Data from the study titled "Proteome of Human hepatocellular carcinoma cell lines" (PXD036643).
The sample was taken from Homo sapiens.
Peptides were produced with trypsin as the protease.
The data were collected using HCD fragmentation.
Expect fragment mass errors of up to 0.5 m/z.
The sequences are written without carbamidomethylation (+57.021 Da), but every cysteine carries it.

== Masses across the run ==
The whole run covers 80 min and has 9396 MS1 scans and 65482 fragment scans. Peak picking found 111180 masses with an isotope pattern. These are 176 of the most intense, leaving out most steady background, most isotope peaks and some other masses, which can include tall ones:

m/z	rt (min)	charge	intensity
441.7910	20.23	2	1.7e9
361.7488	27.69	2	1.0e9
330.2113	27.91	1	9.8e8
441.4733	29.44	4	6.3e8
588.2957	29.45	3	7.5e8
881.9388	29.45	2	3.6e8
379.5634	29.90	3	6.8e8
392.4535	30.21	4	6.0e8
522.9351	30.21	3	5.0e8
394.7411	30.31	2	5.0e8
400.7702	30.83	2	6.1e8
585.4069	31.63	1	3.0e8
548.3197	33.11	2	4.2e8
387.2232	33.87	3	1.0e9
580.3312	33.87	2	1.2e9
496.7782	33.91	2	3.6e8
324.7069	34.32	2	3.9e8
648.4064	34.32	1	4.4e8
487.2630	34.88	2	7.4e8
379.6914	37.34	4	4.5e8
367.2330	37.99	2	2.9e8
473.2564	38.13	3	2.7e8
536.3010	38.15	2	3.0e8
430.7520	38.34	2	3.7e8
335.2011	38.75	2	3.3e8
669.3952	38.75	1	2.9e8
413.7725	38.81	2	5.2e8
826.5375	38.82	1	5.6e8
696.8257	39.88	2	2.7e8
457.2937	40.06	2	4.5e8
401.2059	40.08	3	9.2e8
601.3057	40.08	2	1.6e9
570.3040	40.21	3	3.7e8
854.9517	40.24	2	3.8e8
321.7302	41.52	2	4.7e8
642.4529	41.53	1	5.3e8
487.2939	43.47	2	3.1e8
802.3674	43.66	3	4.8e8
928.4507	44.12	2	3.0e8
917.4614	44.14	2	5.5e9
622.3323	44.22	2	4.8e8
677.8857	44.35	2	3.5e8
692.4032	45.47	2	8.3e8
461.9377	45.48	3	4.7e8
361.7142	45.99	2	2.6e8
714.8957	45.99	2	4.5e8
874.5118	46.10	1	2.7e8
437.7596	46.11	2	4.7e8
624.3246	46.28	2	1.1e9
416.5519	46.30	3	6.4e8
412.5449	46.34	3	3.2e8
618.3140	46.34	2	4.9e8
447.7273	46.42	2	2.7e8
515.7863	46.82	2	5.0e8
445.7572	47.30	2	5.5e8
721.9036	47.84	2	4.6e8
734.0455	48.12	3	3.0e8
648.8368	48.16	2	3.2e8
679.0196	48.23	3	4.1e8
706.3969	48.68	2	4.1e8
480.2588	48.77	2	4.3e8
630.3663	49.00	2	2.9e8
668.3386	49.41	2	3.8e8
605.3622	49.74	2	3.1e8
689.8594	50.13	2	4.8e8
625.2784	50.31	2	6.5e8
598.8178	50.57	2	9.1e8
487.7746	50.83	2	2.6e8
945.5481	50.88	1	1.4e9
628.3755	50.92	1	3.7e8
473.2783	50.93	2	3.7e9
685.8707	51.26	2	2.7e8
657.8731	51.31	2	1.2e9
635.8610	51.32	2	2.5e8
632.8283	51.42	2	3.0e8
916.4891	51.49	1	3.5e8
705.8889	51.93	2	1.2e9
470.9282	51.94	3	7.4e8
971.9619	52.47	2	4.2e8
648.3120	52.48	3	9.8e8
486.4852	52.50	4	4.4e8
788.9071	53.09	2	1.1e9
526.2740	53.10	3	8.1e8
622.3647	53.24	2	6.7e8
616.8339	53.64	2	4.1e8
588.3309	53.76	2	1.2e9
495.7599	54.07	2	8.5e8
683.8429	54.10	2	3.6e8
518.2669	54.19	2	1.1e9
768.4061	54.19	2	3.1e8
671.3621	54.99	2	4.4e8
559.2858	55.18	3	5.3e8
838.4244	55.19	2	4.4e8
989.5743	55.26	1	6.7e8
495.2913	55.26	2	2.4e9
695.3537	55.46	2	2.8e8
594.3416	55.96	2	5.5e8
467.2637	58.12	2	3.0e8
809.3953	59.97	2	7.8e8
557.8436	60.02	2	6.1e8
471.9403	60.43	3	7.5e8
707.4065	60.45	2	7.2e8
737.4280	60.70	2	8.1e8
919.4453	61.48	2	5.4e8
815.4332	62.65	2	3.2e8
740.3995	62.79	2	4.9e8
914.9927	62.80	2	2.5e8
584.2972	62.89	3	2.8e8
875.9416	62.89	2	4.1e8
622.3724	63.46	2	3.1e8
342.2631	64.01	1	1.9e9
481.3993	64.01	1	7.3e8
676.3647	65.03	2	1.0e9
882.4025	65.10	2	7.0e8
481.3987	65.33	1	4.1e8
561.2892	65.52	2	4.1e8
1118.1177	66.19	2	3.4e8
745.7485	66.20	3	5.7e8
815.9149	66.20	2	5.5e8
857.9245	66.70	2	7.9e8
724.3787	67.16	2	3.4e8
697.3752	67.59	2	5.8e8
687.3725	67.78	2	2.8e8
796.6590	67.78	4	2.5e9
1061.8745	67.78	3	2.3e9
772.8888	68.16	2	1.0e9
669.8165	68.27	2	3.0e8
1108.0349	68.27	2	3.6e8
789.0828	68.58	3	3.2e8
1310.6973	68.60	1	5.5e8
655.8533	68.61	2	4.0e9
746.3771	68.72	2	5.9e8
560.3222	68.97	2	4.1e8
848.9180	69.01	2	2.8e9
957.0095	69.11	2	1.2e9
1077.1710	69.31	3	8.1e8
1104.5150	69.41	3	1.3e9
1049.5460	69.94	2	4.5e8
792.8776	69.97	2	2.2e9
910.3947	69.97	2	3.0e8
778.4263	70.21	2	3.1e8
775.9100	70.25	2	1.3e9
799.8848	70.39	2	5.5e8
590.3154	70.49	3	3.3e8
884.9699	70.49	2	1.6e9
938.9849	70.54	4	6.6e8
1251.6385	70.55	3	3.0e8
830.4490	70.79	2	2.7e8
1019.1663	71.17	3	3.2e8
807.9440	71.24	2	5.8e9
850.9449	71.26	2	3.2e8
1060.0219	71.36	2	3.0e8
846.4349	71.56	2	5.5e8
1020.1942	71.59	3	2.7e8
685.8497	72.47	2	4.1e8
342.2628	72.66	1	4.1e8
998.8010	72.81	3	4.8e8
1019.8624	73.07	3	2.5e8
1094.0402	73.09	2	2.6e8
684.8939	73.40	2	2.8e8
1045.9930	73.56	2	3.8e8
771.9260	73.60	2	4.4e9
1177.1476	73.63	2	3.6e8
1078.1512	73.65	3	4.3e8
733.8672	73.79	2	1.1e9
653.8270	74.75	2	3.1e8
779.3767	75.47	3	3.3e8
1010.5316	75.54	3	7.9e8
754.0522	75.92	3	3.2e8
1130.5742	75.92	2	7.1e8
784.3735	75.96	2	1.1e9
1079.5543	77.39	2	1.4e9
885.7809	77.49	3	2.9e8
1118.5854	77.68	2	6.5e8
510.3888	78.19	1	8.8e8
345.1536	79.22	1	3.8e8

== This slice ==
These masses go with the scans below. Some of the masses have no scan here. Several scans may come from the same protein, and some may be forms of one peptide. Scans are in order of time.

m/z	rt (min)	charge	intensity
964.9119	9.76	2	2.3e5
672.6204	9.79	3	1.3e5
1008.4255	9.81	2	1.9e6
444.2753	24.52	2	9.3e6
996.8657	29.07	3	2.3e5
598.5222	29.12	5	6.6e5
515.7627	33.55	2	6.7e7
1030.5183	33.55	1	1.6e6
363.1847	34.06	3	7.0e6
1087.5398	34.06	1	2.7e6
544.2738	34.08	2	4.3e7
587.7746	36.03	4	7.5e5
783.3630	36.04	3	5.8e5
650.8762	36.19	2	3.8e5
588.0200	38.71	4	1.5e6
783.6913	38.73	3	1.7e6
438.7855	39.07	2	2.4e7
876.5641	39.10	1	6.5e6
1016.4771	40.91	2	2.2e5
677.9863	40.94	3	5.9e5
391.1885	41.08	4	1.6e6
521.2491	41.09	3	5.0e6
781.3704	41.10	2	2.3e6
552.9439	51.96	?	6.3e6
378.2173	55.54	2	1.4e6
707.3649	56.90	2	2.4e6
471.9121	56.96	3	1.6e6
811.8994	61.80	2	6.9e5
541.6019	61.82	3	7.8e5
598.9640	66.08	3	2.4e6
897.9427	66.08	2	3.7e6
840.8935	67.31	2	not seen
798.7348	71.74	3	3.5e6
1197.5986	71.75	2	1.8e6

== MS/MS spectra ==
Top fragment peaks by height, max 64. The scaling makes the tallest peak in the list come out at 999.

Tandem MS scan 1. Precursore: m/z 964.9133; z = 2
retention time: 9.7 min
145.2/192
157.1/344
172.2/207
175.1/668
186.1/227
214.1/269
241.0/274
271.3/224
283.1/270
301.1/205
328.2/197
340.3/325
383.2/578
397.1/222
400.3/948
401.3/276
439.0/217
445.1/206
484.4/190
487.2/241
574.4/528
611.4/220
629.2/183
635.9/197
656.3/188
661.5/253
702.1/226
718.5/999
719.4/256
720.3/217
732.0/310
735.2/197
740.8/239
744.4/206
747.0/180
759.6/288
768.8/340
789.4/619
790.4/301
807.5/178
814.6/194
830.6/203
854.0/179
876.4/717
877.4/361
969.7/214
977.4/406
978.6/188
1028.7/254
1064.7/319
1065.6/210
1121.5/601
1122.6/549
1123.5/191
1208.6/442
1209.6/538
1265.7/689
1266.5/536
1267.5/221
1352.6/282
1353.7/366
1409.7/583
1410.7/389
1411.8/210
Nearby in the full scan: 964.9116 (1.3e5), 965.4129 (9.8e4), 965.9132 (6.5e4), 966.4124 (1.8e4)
What each peak is: y8 718.5 | y4 400.3 | y10 876.4 | y15 1265.7 | y1 175.1 | y9 789.4 | y13 1121.5 | y17 1409.7 | y4-NH3 383.2 | y15 isotope 1266.5 | y6 574.4 | y14 1208.6 | y11 977.4 | y17 isotope 1410.7 | y10 isotope 877.4 | y1-H2O 157.1 | y12 1064.7 | y9 isotope 790.4 | y16 1352.6 | y4 isotope 401.3 | y8 isotope 719.4 | y7 661.5 | y5 487.2 | y12 isotope 1065.6 | b2 172.2 | b4-H2O 328.2 | y11 isotope 978.6
Matches:
1. GNSSSSGSGSGSTSAGSSSPGAR (0.99)
From: Aspartyl/asparaginyl beta-hydroxylase (ASPH, Q12797)

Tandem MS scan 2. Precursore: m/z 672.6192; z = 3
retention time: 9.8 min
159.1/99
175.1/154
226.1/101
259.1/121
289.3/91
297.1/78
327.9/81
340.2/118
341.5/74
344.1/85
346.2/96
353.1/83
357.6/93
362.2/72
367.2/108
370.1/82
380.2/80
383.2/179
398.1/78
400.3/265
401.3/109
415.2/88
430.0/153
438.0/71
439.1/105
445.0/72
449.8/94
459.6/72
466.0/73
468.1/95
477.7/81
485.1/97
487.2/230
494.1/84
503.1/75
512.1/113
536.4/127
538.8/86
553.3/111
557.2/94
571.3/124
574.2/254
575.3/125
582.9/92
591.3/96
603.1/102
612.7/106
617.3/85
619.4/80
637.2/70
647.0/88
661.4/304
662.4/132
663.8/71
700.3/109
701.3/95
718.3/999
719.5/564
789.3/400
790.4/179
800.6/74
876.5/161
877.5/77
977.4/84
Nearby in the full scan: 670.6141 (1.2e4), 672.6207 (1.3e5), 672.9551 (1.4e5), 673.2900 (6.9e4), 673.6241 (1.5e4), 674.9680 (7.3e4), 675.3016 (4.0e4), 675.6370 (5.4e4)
Relative to scan 1, this peptide measures about 87.02 Da heavier. Recurring here: scan 1's y4, y5, y6, y7, y8, y9, y10 and y11. Shifted by that mass: that scan's b2 to 259.1 (b3 here).
What each peak is: y8 718.3 | y8 isotope 719.5 | y9 789.3 | y7 661.4 | y4 400.3 | y6 574.2 | y5 487.2 | y4-NH3 383.2 | y9 isotope 790.4 | y10 876.5 | y1 175.1 | y7 isotope 662.4 | y6 isotope 575.3 | b3 259.1 | y8-H2O 700.3 | b4 346.2 | y6-NH3 557.2 | b5-H2O 415.2 | y11 977.4 | y10 isotope 877.5 | b6-NH3 503.1
Matches:
1. SGNSSSSGSGSGSTSAGSSSPGAR (0.99)
From: Aspartyl/asparaginyl beta-hydroxylase (ASPH, Q12797)

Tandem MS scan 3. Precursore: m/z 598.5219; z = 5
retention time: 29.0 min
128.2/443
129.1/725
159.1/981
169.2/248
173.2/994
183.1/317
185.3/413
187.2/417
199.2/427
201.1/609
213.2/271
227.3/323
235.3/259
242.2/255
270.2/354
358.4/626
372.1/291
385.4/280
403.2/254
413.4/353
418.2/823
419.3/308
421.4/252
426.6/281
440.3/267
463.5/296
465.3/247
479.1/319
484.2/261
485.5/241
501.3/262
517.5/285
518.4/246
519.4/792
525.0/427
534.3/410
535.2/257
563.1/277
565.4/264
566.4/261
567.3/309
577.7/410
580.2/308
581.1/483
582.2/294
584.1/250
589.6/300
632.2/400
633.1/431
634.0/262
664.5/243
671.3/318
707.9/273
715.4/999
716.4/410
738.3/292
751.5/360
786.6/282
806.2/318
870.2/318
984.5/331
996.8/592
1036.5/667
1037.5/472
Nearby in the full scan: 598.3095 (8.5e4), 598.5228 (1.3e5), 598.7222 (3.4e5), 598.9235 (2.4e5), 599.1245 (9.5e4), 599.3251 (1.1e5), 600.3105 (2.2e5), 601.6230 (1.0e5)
What each peak is: y7 715.4 | y4 418.2 | y5 519.4 | y1-H2O 129.1 | y10 1036.5 | b2 201.1 | y19++ 996.8 | y10 isotope 1037.5 | y7 isotope 716.4 | b17++ 870.2 | b2-H2O 183.1 | y4 isotope 419.3 | b8-H2O or y14++ 738.3 | y15++ 786.6 | y5-H2O 501.3
Matches:
1. VTSVGNPTIKPHSVPSHTLPSHPVTPSSK (0.99)
From: Rho guanine nucleotide exchange factor 7 (ARHGEF7, Q14155)

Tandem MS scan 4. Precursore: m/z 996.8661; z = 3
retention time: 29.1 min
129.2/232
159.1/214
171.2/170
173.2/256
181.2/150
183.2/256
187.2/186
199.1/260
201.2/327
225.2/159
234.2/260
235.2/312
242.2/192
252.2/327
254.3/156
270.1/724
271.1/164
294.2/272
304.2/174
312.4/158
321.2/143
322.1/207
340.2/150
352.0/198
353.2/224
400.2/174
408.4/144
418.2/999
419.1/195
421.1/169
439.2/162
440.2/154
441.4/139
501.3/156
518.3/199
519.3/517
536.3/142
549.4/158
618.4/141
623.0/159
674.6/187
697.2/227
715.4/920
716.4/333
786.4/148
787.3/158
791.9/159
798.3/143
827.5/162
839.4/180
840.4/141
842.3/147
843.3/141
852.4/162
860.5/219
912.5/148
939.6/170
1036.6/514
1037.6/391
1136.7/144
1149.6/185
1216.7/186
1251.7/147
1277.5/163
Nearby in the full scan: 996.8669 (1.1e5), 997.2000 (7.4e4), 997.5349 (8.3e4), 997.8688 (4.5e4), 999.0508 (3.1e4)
Same neutral mass as scan 3, in a different charge state and at about the same time. The peaks in common include that scan's b2, y4, y5, y7, y10 and y15++.
What each peak is: y4 418.2 | y7 715.4 | b3-H2O 270.1 | y5 519.3 | y10 1036.6 | y10 isotope 1037.6 | y7 isotope 716.4 | b2 201.2 | y2 234.2 | a2 173.2 | b2-H2O 183.2 | y1-H2O 129.2 | y4 isotope 419.1 | y11 1149.6 | y3-NH3 304.2 | y9 939.6 | y8 852.4 | y5-H2O 501.3 | y15++ 786.4 | y3 321.2 | y6 618.4
Matches:
1. VTSVGNPTIKPHSVPSHTLPSHPVTPSSK (0.90)
From: Rho guanine nucleotide exchange factor 7 (ARHGEF7, Q14155)

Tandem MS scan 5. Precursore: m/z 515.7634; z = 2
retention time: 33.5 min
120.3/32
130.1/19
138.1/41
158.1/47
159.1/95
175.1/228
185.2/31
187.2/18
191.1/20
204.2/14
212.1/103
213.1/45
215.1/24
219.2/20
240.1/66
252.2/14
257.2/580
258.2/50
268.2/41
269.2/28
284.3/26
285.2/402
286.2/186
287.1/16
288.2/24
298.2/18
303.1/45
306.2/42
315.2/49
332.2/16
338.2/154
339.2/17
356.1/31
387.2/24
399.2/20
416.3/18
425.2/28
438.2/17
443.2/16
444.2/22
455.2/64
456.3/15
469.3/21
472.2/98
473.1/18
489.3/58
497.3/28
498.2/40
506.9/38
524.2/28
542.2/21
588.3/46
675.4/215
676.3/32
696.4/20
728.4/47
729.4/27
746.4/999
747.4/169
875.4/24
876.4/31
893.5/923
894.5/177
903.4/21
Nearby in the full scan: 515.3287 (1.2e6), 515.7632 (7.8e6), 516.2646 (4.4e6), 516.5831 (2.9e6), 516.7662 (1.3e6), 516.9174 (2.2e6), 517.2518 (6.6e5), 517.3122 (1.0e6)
What each peak is: y6 746.4 | y7 893.5 | a2 257.2 | b2 or y2-H2O 285.2 | y1 175.1 | y5 675.4 | y7 isotope 894.5 | y6 isotope 747.4 | b3-H2O 338.2 | y3-NH3 472.2 | W immonium 159.1 | y3 489.3 | y1-NH3 158.1 | y4 588.3 | y2 303.1 | y5 isotope 676.3 | b3 356.1 | y7-NH3 876.4 | b4-H2O 425.2 | b5-H2O 524.2 | y7-H2O 875.4 | b5 542.2 | y3-NH3 isotope 473.1 | b4 443.2
Matches:
1. HFASVWQR (0.99)
From: Aspartyl/asparaginyl beta-hydroxylase (ASPH, Q12797)

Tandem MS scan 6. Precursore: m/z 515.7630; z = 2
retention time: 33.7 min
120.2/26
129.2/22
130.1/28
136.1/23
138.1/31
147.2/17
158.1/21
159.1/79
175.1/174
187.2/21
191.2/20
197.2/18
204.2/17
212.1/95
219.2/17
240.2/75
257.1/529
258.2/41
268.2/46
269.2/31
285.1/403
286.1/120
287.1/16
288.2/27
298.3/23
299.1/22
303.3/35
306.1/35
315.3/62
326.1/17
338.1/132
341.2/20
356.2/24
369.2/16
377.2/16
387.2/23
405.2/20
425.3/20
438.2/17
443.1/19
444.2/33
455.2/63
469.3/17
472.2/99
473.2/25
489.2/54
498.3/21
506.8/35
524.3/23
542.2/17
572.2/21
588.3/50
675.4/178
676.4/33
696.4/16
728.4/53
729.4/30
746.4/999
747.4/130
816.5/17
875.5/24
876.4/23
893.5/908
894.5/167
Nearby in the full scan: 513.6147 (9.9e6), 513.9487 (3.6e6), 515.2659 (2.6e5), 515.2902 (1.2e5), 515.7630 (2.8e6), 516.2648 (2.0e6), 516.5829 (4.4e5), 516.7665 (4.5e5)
The same precursor as scan 5 and at about the same time. The peaks in common include scan 5's b5, y1, y2, y3, y4, y5, y6 and y7.
What each peak is: y6 746.4 | y7 893.5 | a2 257.1 | b2 285.1 | y5 675.4 | y1 175.1 | y7 isotope 894.5 | b3-H2O 338.1 | y6 isotope 747.4 | y3-NH3 472.2 | W immonium 159.1 | y3 489.2 | y4 588.3 | y2 303.3 | parent-H2O++ 506.8 | y5 isotope 676.4 | F immonium 120.2 | y3-NH3 isotope 473.2 | b3 356.2 | y7-H2O 875.5 | b5-H2O 524.3 | y1-NH3 158.1 | b4-H2O 425.3 | b5 542.2
Matches:
1. HFASVWQR (0.99)
From: Aspartyl/asparaginyl beta-hydroxylase (ASPH, Q12797)

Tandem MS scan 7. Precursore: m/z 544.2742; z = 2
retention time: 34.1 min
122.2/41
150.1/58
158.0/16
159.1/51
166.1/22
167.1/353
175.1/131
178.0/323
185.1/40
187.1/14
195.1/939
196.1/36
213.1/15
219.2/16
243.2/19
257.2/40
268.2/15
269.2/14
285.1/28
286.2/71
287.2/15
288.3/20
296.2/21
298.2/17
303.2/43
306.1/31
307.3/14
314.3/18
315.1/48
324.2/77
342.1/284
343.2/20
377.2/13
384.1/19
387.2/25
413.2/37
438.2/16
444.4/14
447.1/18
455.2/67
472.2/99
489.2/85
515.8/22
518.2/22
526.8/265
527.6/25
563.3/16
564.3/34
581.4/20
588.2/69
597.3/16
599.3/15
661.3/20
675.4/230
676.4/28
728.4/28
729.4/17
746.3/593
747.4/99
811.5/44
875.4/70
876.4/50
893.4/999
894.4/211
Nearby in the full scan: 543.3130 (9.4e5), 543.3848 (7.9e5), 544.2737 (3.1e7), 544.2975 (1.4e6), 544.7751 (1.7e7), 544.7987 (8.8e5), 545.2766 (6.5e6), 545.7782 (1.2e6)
Against scan 5, this peptide measures about 57.02 Da heavier. Shared peaks include scan 5's y1, y2, y3, y4, y5, y6 and y7. Moved by the same mass: scan 5's b3 to 413.2 (b4 here), b5 to 599.3 (b6 here).
What each peak is: y7 893.4 | b2 195.1 | y6 746.3 | a2 167.1 | b3 342.1 | y5 675.4 | y7 isotope 894.4 | y1 175.1 | y3-NH3 or a5 472.2 | y6 isotope 747.4 | y3 489.2 | b3-H2O 324.2 | y2-NH3 286.2 | y7-H2O 875.4 | y4 588.2 | W immonium 159.1 | y2 303.2 | b4 413.2 | y5 isotope 676.4 | y6-H2O 728.4 | y2-H2O 285.1 | y8++ 515.8 | b6-H2O 581.4 | b6 599.3
Matches:
1. GHFASVWQR (0.99)
From: Aspartyl/asparaginyl beta-hydroxylase (ASPH, Q12797)

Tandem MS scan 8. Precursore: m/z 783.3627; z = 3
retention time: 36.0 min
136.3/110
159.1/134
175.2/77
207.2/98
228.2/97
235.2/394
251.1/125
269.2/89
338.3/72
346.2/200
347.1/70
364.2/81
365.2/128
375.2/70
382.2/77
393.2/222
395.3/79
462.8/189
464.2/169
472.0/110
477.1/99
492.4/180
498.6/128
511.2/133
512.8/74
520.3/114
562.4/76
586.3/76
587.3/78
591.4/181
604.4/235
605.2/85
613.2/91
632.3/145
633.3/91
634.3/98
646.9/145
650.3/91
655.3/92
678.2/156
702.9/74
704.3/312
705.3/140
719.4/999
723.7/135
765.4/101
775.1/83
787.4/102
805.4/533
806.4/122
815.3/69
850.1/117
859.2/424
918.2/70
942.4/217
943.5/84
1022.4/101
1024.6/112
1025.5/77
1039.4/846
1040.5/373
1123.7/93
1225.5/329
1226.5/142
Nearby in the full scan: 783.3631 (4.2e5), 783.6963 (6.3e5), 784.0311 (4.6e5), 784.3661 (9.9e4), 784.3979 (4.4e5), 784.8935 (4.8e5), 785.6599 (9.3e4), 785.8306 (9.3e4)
What each peak is: y9 1039.4 | y7 805.4 | y15++ 859.2 | y9 isotope 1040.5 | y10 1225.5 | y6 704.3 | y8 942.4 | b3-H2O 346.2 | b5 632.3 | y10 isotope 1226.5 | y6 isotope 705.3 | W immonium 159.1 | b6++ 365.2 | b2 251.1 | y7 isotope 806.4 | y15-H2O++ 850.1 | y9++ 520.3 | b9 1024.6 | y7-H2O 787.4 | b11++ 655.3 | y10++ 613.2 | y8 isotope 943.5 | b3 364.2 | y1 175.2 | b9 isotope 1025.5 | b10++ 562.4 | b9++ 512.8 | b10+++ 375.2
Matches:
1. YSIMHPGTHVWPHTGPTNCR (0.99)
From: Aspartyl/asparaginyl beta-hydroxylase (ASPH, Q12797)

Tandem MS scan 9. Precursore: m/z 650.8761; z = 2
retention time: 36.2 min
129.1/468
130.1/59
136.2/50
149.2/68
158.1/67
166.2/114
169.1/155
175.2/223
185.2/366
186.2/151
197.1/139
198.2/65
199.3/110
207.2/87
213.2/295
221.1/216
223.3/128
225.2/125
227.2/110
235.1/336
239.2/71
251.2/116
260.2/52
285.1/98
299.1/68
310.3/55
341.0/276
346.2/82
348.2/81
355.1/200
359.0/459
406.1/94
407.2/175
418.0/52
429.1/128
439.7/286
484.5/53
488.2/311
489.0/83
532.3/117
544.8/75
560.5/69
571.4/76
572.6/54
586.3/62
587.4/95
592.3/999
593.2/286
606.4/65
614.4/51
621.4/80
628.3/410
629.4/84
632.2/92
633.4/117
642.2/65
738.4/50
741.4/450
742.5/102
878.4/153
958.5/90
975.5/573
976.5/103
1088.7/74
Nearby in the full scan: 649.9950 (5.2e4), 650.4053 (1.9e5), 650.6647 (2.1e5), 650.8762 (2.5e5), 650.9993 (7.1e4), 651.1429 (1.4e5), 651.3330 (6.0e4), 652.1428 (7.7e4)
What each peak is: y11-H2O++ 592.3 | y9 975.5 | y7 741.4 | y6 628.3 | a2 185.2 | y9++ 488.2 | b2 213.2 | y8++ 439.7 | y1 175.2 | y8 878.4 | a5 532.3 | y9 isotope 976.5 | y7 isotope 742.5 | y9-NH3 958.5 | y6 isotope 629.4 | y5 571.4 | y10++ 544.8 | y10 1088.7 | b5 560.5 | y1-NH3 158.1
Matches:
1. VILPHIGSATHR (0.99)
From: Glyoxylate reductase/hydroxypyruvate reductase (GRHPR, Q9UBQ7)

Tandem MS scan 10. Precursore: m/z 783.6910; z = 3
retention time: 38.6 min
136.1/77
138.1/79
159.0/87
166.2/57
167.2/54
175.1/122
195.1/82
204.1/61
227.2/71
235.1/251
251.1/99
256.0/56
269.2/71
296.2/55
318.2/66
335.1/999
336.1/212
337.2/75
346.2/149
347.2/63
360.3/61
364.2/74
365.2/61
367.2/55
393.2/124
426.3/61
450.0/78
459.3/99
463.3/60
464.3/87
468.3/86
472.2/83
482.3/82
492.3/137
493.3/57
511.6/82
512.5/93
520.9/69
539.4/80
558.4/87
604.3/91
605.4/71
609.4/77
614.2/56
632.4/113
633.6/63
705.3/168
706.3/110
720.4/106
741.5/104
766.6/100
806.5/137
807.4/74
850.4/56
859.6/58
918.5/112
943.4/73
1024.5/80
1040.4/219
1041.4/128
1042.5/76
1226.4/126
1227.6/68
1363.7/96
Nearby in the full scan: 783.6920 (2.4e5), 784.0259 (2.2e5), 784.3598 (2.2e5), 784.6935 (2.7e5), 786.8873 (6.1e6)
Compared with scan 8, this peptide measures about 0.98 Da heavier. Recurring here: that scan's b2, b3, b5, b9, y1 and y15++.
What each peak is: y2 335.1 | y9 1040.4 | y6 705.3 | b3-H2O 346.2 | y7 806.5 | y9 isotope 1041.4 | y10 1226.4 | y1 175.1 | b5 632.4 | b2 251.1 | a5 604.3 | W immonium 159.0 | y8++ 472.2 | b9 1024.5 | y3 450.0 | b3 364.2 | y7 isotope 807.4 | y8 943.4 | y9++ 520.9 | y10 isotope 1227.6 | y2-NH3 318.2 | y15++ 859.6 | y15-H2O++ 850.4
Matches:
1. YSIMHPGTHVWPHTGPTN[+0.9840]CR (0.99)
From: Aspartyl/asparaginyl beta-hydroxylase (ASPH, Q12797)

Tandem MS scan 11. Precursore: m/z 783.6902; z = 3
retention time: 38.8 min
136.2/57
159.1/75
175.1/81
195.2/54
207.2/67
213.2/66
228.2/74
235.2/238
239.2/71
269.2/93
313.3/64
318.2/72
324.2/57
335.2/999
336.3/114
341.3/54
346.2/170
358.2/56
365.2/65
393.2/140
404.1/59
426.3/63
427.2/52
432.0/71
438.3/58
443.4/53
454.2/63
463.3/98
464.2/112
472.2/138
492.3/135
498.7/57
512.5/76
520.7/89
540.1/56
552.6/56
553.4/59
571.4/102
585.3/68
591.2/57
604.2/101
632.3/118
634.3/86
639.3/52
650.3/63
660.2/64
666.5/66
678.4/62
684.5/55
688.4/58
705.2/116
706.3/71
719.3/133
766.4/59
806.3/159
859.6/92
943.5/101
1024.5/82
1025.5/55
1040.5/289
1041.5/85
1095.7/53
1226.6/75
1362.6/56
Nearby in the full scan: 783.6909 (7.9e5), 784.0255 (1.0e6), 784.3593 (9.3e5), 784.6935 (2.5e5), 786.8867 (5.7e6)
The same precursor as scan 10 and at about the same time. Shared peaks include scan 10's y6, y7, y8, y8++, y9, y9++, y10 and y15++.
What each peak is: y2 335.2 | y9 1040.5 | b3-H2O 346.2 | y7 806.3 | y8++ 472.2 | b5 632.3 | y6 705.2 | y8 943.5 | y15++ 859.6 | y9++ 520.7 | b17+++ 634.3 | y9 isotope 1041.5 | b9 1024.5 | y1 175.1 | W immonium 159.1 | y10 1226.6 | y2-NH3 318.2 | b6++ 365.2 | b10-H2O++ 553.4 | b9 isotope 1025.5
Matches:
1. YSIMHPGTHVWPHTGPTN[+0.9840]CR (0.98)
From: Aspartyl/asparaginyl beta-hydroxylase (ASPH, Q12797)

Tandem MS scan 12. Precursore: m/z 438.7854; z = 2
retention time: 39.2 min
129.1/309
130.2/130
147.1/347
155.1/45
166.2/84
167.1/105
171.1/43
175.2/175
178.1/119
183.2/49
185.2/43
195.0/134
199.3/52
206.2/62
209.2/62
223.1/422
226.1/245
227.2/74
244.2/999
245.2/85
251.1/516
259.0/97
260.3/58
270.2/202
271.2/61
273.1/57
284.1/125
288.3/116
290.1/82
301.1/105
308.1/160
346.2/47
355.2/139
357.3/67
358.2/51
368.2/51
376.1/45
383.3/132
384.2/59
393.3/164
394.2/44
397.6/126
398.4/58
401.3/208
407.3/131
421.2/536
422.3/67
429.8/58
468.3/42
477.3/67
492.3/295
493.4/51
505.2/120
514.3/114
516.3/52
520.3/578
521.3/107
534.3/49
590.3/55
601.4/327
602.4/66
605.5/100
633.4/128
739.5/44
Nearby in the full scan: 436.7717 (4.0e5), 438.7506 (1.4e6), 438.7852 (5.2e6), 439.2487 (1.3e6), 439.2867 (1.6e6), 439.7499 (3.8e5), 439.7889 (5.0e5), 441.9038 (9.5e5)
What each peak is: y2 244.2 | b5 520.3 | b4 421.2 | b2 251.1 | a2 223.1 | y1 147.1 | y1-H2O 129.1 | a5 492.3 | y2-H2O 226.1 | a4 393.3 | b3 308.1 | b6 633.4 | b5 isotope 521.3 | b3-H2O 290.1 | y3 357.3 | b4 isotope 422.3 | parent-H2O++ 429.8 | y7 739.5
Matches:
1. HLGLVIPK (0.99)
From: Aspartyl/asparaginyl beta-hydroxylase (ASPH, Q12797)

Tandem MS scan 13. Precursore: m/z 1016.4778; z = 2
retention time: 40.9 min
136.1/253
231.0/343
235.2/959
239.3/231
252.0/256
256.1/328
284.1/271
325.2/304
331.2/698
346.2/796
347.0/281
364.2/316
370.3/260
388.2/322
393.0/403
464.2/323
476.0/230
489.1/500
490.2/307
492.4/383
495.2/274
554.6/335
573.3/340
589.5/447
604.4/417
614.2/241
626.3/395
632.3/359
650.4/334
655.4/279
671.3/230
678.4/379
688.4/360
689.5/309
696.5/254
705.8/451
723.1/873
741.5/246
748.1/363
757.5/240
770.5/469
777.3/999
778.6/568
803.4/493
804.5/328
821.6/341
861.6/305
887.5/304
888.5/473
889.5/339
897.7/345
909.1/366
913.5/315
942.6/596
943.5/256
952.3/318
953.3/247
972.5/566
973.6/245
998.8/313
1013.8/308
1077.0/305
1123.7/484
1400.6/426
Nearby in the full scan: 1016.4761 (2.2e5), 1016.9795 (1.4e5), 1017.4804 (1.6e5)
Against scan 8, this peptide measures about 316.13 Da lighter. The peaks in common include scan 8's b3, b5 and b11++. Shifted by that mass: that scan's y6 to 388.2 (y4 here), y7 to 489.1 (y5 here), y8 to 626.3 (y6 here), y9 to 723.1 (y7 here).
What each peak is: y7 723.1 | b3-H2O 346.2 | y3 331.2 | y5 489.1 | y13 1400.6 | y6 626.3 | b5 632.3 | y10++ 573.3 | y4 388.2 | b3 364.2 | b8 887.5 | b11++ 655.4 | b4 495.2 | b5-H2O 614.2
Matches:
1. YSIMHPGTHVWPHTGPTN (0.99)
From: Aspartyl/asparaginyl beta-hydroxylase (ASPH, Q12797)

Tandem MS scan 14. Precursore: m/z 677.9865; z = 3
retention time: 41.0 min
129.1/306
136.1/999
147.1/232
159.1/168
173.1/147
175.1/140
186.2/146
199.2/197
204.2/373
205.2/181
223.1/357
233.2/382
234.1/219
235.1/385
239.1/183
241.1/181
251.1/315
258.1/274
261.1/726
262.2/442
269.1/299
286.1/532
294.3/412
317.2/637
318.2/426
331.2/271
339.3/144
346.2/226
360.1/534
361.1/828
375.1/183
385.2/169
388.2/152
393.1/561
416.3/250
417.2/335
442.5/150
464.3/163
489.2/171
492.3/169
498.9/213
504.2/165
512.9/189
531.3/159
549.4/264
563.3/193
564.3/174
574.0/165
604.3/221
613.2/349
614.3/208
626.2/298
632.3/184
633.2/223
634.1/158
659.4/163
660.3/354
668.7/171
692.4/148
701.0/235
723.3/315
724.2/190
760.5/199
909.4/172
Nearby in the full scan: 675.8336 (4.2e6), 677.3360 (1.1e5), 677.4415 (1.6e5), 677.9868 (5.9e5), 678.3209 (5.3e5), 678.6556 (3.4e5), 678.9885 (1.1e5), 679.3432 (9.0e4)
Same neutral mass as scan 13, at another charge and at about the same time. Recurring here: scan 13's b5, y3, y4, y5, y6 and y7.
What each peak is: Y immonium 136.1 | a2 223.1 | y7 723.3 | b2 251.1 | y6 626.2 | y3 331.2 | y13++ 701.0 | b3-H2O 346.2 | y7 isotope 724.2 | b9++ 512.9 | b5 632.3 | y8 909.4 | y5 489.2 | W immonium 159.1 | y4 388.2
Matches:
1. YSIMHPGTHVWPHTGPTN (0.99)
From: Aspartyl/asparaginyl beta-hydroxylase (ASPH, Q12797)

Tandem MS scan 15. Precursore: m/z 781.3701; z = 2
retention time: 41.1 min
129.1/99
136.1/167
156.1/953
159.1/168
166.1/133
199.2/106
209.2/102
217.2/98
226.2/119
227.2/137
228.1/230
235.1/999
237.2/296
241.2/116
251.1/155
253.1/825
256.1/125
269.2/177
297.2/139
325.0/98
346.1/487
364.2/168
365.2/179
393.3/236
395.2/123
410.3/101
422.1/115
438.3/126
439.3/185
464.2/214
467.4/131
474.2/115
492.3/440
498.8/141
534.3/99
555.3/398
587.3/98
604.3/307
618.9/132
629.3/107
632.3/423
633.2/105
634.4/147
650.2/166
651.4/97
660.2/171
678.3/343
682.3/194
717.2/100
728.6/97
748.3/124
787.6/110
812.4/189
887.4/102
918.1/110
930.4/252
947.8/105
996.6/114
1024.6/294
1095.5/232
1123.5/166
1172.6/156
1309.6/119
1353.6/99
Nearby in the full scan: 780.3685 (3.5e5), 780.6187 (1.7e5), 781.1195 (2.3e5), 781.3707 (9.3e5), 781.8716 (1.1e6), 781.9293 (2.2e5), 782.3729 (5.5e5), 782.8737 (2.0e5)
Against scan 14, this peptide measures about 470.21 Da lighter. Recurring here: that scan's b2 and b5. Shifted by that mass: that scan's y6 to 156.1 (y1 here), y7 to 253.1 (y2 here), y8 to 439.3 (y3 here).
What each peak is: y2-H2O 235.1 | y1 156.1 | y2 253.1 | b3-H2O 346.1 | b5 632.3 | a5 604.3 | b9 1024.6 | y8 930.4 | a10 1095.5 | y3 439.3 | b6++ 365.2 | b3 364.2 | W immonium 159.1 | b10 1123.5 | b2 251.1 | b11 1309.6 | b5 isotope 633.2 | b8 887.4 | y9++ 534.3
Matches:
1. YSIMHPGTHVWPH (0.99)
From: Aspartyl/asparaginyl beta-hydroxylase (ASPH, Q12797)

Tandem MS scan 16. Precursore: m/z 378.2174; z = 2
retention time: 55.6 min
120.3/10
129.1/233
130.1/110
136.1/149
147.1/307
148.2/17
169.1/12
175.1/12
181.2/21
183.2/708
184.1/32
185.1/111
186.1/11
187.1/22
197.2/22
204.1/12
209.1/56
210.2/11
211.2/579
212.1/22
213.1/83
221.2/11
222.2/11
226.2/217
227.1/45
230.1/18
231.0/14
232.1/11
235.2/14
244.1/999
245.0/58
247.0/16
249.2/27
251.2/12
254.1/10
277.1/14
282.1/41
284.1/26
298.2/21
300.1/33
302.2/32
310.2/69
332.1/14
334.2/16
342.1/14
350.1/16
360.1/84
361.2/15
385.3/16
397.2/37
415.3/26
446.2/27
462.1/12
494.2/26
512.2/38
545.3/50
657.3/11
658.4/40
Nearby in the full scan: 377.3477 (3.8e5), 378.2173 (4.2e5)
What each peak is: y2 244.1 | a2 183.2 | b2 211.2 | y1 147.1 | y1-H2O 129.1 | y2-H2O 226.2 | b3 310.2 | y5 545.3 | a3 282.1 | y6 658.4 | b5 512.2 | b4 397.2 | y4 446.2 | b5-H2O 494.2
Matches:
1. PLVSDPK (0.99)
From: Peroxiredoxin-1 (PRDX1, Q06830)

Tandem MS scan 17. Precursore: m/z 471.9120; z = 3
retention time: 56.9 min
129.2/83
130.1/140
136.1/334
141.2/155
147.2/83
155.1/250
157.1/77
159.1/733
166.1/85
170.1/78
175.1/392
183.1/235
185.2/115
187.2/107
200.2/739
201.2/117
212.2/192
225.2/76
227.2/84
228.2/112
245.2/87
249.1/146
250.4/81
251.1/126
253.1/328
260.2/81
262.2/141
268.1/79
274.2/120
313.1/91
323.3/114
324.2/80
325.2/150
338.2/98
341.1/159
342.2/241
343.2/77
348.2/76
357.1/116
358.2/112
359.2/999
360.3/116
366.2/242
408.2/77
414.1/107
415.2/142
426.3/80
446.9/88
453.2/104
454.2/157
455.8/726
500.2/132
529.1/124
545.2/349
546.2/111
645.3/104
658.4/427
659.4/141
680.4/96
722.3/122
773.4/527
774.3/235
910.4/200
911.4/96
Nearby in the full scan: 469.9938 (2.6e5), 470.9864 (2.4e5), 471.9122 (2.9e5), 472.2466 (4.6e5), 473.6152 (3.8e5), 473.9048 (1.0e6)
What each peak is: y3 359.2 | a2 200.2 | W immonium 159.1 | y7++ 455.8 | y6 773.4 | y5 658.4 | y1 175.1 | y4 545.2 | Y immonium 136.1 | y3-NH3 or y8+++ 342.2 | y6 isotope 774.3 | y7 910.4 | y5 isotope 659.4 | y2 262.2 | y3 isotope 360.3 | b2 228.2 | y4 isotope 546.2 | y7 isotope 911.4 | b7-H2O++ 426.3 | y1-H2O 157.1
Matches:
1. NIYLHDIWPSR (0.99)
From: Iron-responsive element-binding protein 2 (IREB2, P48200)

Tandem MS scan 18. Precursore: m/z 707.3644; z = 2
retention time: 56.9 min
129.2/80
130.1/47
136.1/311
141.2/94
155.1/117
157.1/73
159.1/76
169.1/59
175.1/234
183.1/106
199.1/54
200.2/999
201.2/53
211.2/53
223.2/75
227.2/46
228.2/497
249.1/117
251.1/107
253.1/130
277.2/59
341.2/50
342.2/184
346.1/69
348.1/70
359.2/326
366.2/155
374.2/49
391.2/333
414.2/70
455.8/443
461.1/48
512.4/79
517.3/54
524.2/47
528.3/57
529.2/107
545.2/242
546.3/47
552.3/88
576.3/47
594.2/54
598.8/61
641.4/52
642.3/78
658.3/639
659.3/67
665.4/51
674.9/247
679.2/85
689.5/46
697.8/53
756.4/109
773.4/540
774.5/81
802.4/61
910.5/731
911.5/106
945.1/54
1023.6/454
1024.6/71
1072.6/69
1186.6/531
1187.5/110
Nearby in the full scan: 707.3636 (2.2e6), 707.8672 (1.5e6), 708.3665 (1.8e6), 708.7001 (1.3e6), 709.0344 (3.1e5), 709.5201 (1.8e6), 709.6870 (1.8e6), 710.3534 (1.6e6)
The same neutral mass as scan 17, in a different charge state and at about the same time. Shared peaks include that scan's b2, y1, y3, y4, y5, y6, y7 and y7++.
What each peak is: a2 200.2 | y7 910.5 | y5 658.3 | y6 773.4 | y9 1186.6 | b2 228.2 | y8 1023.6 | y7++ 455.8 | b3 391.2 | y3 359.2 | Y immonium 136.1 | y4 545.2 | y1 175.1 | y3-NH3 342.2 | y9 isotope 1187.5 | b6 756.4 | y7 isotope 911.5 | y6 isotope 774.5 | y8++ 512.4 | W immonium 159.1 | y1-H2O 157.1 | y8 isotope 1024.6 | y5 isotope 659.3 | y3-H2O 341.2 | b3-NH3 374.2 | y4 isotope 546.3
Matches:
1. NIYLHDIWPSR (0.99)
From: Iron-responsive element-binding protein 2 (IREB2, P48200)

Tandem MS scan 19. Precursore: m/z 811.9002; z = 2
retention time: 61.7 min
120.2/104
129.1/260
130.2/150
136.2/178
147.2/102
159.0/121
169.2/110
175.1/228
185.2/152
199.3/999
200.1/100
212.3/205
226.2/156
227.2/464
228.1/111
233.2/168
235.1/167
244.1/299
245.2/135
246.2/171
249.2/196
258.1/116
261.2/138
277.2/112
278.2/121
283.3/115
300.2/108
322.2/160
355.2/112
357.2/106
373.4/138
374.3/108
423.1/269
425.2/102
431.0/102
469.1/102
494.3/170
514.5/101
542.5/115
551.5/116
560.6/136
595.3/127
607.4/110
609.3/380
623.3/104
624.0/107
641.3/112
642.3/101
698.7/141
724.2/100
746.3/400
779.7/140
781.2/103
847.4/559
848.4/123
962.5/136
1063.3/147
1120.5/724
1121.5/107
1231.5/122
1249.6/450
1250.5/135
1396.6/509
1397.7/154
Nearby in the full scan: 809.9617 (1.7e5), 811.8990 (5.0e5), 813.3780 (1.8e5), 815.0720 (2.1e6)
What each peak is: a2 199.3 | y9 1120.5 | y6 847.4 | y11 1396.6 | b2 227.2 | y10 1249.6 | y5 746.3 | y4 609.3 | y3 423.1 | y1 175.1 | y2 322.2 | y11 isotope 1397.7 | y11++ 698.7 | y7 962.5 | y10 isotope 1250.5 | y6 isotope 848.4 | W immonium 159.0 | b3 374.3 | y9 isotope 1121.5 | F immonium 120.2
Matches:
1. LIFEGTDTHWTFR (0.99)
From: Long-chain fatty acid transport protein 4 (SLC27A4, Q6P1M0)

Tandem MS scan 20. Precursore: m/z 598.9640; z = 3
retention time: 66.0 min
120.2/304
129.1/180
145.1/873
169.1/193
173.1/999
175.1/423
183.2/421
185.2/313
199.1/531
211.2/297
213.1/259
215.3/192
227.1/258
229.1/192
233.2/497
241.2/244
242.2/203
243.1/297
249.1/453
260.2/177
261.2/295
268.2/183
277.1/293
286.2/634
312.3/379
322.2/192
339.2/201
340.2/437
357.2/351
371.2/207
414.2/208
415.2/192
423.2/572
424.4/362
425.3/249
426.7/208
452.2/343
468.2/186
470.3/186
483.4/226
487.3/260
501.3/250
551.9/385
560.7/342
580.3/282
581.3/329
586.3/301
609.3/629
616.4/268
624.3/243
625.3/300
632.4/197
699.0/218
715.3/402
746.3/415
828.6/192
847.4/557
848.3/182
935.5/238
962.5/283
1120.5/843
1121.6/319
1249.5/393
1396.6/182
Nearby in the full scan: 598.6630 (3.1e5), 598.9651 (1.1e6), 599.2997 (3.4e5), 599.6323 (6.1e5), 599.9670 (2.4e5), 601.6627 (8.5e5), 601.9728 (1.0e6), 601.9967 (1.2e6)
Relative to scan 19, this peptide measures about 172.08 Da heavier. Shared peaks include scan 19's y4, y5, y6, y7, y9, y10, y11 and y11++.
What each peak is: b2 173.1 | a2 145.1 | y9 1120.5 | b3 286.2 | y4 609.3 | y3 423.2 | y6 847.4 | y1 175.1 | y5 746.3 | y10 1249.5 | y9++ 560.7 | y9 isotope 1121.6 | F immonium 120.2 | y10++ 625.3 | y7 962.5 | y10-H2O++ 616.4 | y11++ 699.0 | y2 322.2 | b3-H2O 268.2 | y6 isotope 848.3 | y11 1396.6
Matches:
1. TALIFEGTDTHWTFR (0.99)
From: Long-chain fatty acid transport protein 4 (SLC27A4, Q6P1M0)

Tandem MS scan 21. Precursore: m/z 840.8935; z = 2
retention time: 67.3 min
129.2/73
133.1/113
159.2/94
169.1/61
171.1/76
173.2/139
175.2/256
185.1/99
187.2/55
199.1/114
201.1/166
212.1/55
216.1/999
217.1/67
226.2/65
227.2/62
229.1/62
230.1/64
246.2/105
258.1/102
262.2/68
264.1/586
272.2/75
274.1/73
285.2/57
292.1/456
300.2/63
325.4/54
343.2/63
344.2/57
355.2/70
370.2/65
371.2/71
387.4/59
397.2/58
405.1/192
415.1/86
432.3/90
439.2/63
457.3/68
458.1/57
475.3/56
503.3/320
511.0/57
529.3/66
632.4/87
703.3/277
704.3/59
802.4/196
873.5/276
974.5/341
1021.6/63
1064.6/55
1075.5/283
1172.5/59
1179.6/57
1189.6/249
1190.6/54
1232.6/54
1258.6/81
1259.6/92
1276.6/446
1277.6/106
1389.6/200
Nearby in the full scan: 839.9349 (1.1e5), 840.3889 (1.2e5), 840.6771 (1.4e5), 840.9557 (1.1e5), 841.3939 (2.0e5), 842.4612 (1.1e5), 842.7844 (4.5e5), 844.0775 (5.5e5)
What each peak is: a2 264.1 | b2 292.1 | y12 1276.6 | y9 974.5 | y4 503.3 | y10 1075.5 | y6 703.3 | y8 873.5 | y1 175.2 | y11 1189.6 | y13 1389.6 | y7 802.4 | b3 405.1 | a1 133.1 | y12 isotope 1277.6 | y2 246.2 | W immonium 159.2 | y12-NH3 1259.6 | y3 432.3 | y5 632.4 | y3-NH3 415.1 | y12-H2O 1258.6 | b2-H2O 274.1 | y10-H2O++ 529.3 | a10 1021.6 | y2-NH3 229.1 | y11-NH3 1172.5 | y6 isotope 704.3 | b12-NH3 1232.6 | y11 isotope 1190.6
Matches:
1. CMLSNTTAVAEAWAR (0.99)
From: Tubulin alpha-1C chain (TUBA1C, Q9BQE3)

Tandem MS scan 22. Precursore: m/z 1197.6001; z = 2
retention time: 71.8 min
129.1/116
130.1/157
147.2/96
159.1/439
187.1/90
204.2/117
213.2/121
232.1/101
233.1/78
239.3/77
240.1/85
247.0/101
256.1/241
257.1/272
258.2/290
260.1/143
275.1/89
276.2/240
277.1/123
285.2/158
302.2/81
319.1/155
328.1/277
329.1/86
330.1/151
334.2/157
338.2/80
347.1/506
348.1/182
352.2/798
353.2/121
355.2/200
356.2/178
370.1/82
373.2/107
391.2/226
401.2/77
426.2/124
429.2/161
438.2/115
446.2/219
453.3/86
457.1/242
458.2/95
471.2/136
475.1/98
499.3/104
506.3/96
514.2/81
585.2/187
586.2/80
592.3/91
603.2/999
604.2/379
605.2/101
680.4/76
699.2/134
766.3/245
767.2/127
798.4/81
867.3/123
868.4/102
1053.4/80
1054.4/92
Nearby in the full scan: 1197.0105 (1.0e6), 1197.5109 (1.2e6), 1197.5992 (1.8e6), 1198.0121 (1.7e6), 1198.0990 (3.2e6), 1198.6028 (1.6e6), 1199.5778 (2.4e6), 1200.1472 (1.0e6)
What each peak is: b3 352.2 | y2-NH3 258.2 | y2-H2O 257.1 | y1-NH3 130.1 | b3-H2O 334.2 | a4 471.2 | b3 isotope 353.2 | y1-H2O 129.1 | y3 438.2 | b4 499.3 | y1 147.2 | a2 187.1 | y2 275.1 | y5 680.4
Matches:
1. TIHFPSGQTLDVFEAAELYQK (0.90)
From: Iron-responsive element-binding protein 2 (IREB2, P48200)

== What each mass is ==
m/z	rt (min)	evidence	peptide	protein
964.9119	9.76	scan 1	GNSSSSGSGSGSTSAGSSSPGAR	ASPH
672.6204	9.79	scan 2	SGNSSSSGSGSGSTSAGSSSPGAR	ASPH
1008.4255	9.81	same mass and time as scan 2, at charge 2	SGNSSSSGSGSGSTSAGSSSPGAR	ASPH
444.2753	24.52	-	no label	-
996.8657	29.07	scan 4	VTSVGNPTIKPHSVPSHTLPSHPVTPSSK	ARHGEF7
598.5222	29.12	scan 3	VTSVGNPTIKPHSVPSHTLPSHPVTPSSK	ARHGEF7
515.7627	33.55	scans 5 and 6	HFASVWQR	ASPH
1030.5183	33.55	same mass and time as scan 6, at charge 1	HFASVWQR	ASPH
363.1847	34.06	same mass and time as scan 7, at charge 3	GHFASVWQR	ASPH
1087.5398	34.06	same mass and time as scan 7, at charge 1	GHFASVWQR	ASPH
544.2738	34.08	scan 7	GHFASVWQR	ASPH
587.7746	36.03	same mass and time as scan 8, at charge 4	YSIMHPGTHVWPHTGPTNCR	ASPH
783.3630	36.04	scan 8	YSIMHPGTHVWPHTGPTNCR	ASPH
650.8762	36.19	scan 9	VILPHIGSATHR	GRHPR
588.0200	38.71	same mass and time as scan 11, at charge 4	YSIMHPGTHVWPHTGPTN[+0.9840]CR	ASPH
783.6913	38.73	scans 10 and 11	YSIMHPGTHVWPHTGPTN[+0.9840]CR	ASPH
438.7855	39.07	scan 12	HLGLVIPK	ASPH
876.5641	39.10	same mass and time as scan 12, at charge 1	HLGLVIPK	ASPH
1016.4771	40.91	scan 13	YSIMHPGTHVWPHTGPTN	ASPH
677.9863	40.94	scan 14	YSIMHPGTHVWPHTGPTN	ASPH
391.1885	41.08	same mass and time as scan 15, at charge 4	YSIMHPGTHVWPH	ASPH
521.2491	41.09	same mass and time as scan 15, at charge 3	YSIMHPGTHVWPH	ASPH
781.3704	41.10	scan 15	YSIMHPGTHVWPH	ASPH
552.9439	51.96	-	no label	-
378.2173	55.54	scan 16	PLVSDPK	PRDX1
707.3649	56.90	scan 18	NIYLHDIWPSR	IREB2
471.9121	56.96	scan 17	NIYLHDIWPSR	IREB2
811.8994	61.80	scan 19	LIFEGTDTHWTFR	SLC27A4
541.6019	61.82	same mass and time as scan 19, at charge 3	LIFEGTDTHWTFR	SLC27A4
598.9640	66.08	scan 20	TALIFEGTDTHWTFR	SLC27A4
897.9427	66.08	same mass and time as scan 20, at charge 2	TALIFEGTDTHWTFR	SLC27A4
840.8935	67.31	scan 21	CMLSNTTAVAEAWAR	TUBA1C
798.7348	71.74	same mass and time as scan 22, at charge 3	TIHFPSGQTLDVFEAAELYQK	IREB2
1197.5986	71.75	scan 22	TIHFPSGQTLDVFEAAELYQK	IREB2

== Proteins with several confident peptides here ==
- Scans 1, 2, 5, 6, 7, 8, 10, 11, 12, 13, 14 and 15: 8 peptides of Aspartyl/asparaginyl beta-hydroxylase (ASPH, Q12797). These scans cover residues 10-33, 554-562, 667-686 and 690-697 of its 758 residues.
- Scans 17, 18 and 22: 2 peptides of Iron-responsive element-binding protein 2 (IREB2, P48200). These scans cover residues 658-668 and 816-836 of its 963 residues.
- Scans 19 and 20: 2 peptides of Long-chain fatty acid transport protein 4 (SLC27A4, Q6P1M0). These scans cover residues 91-105 of its 643 residues.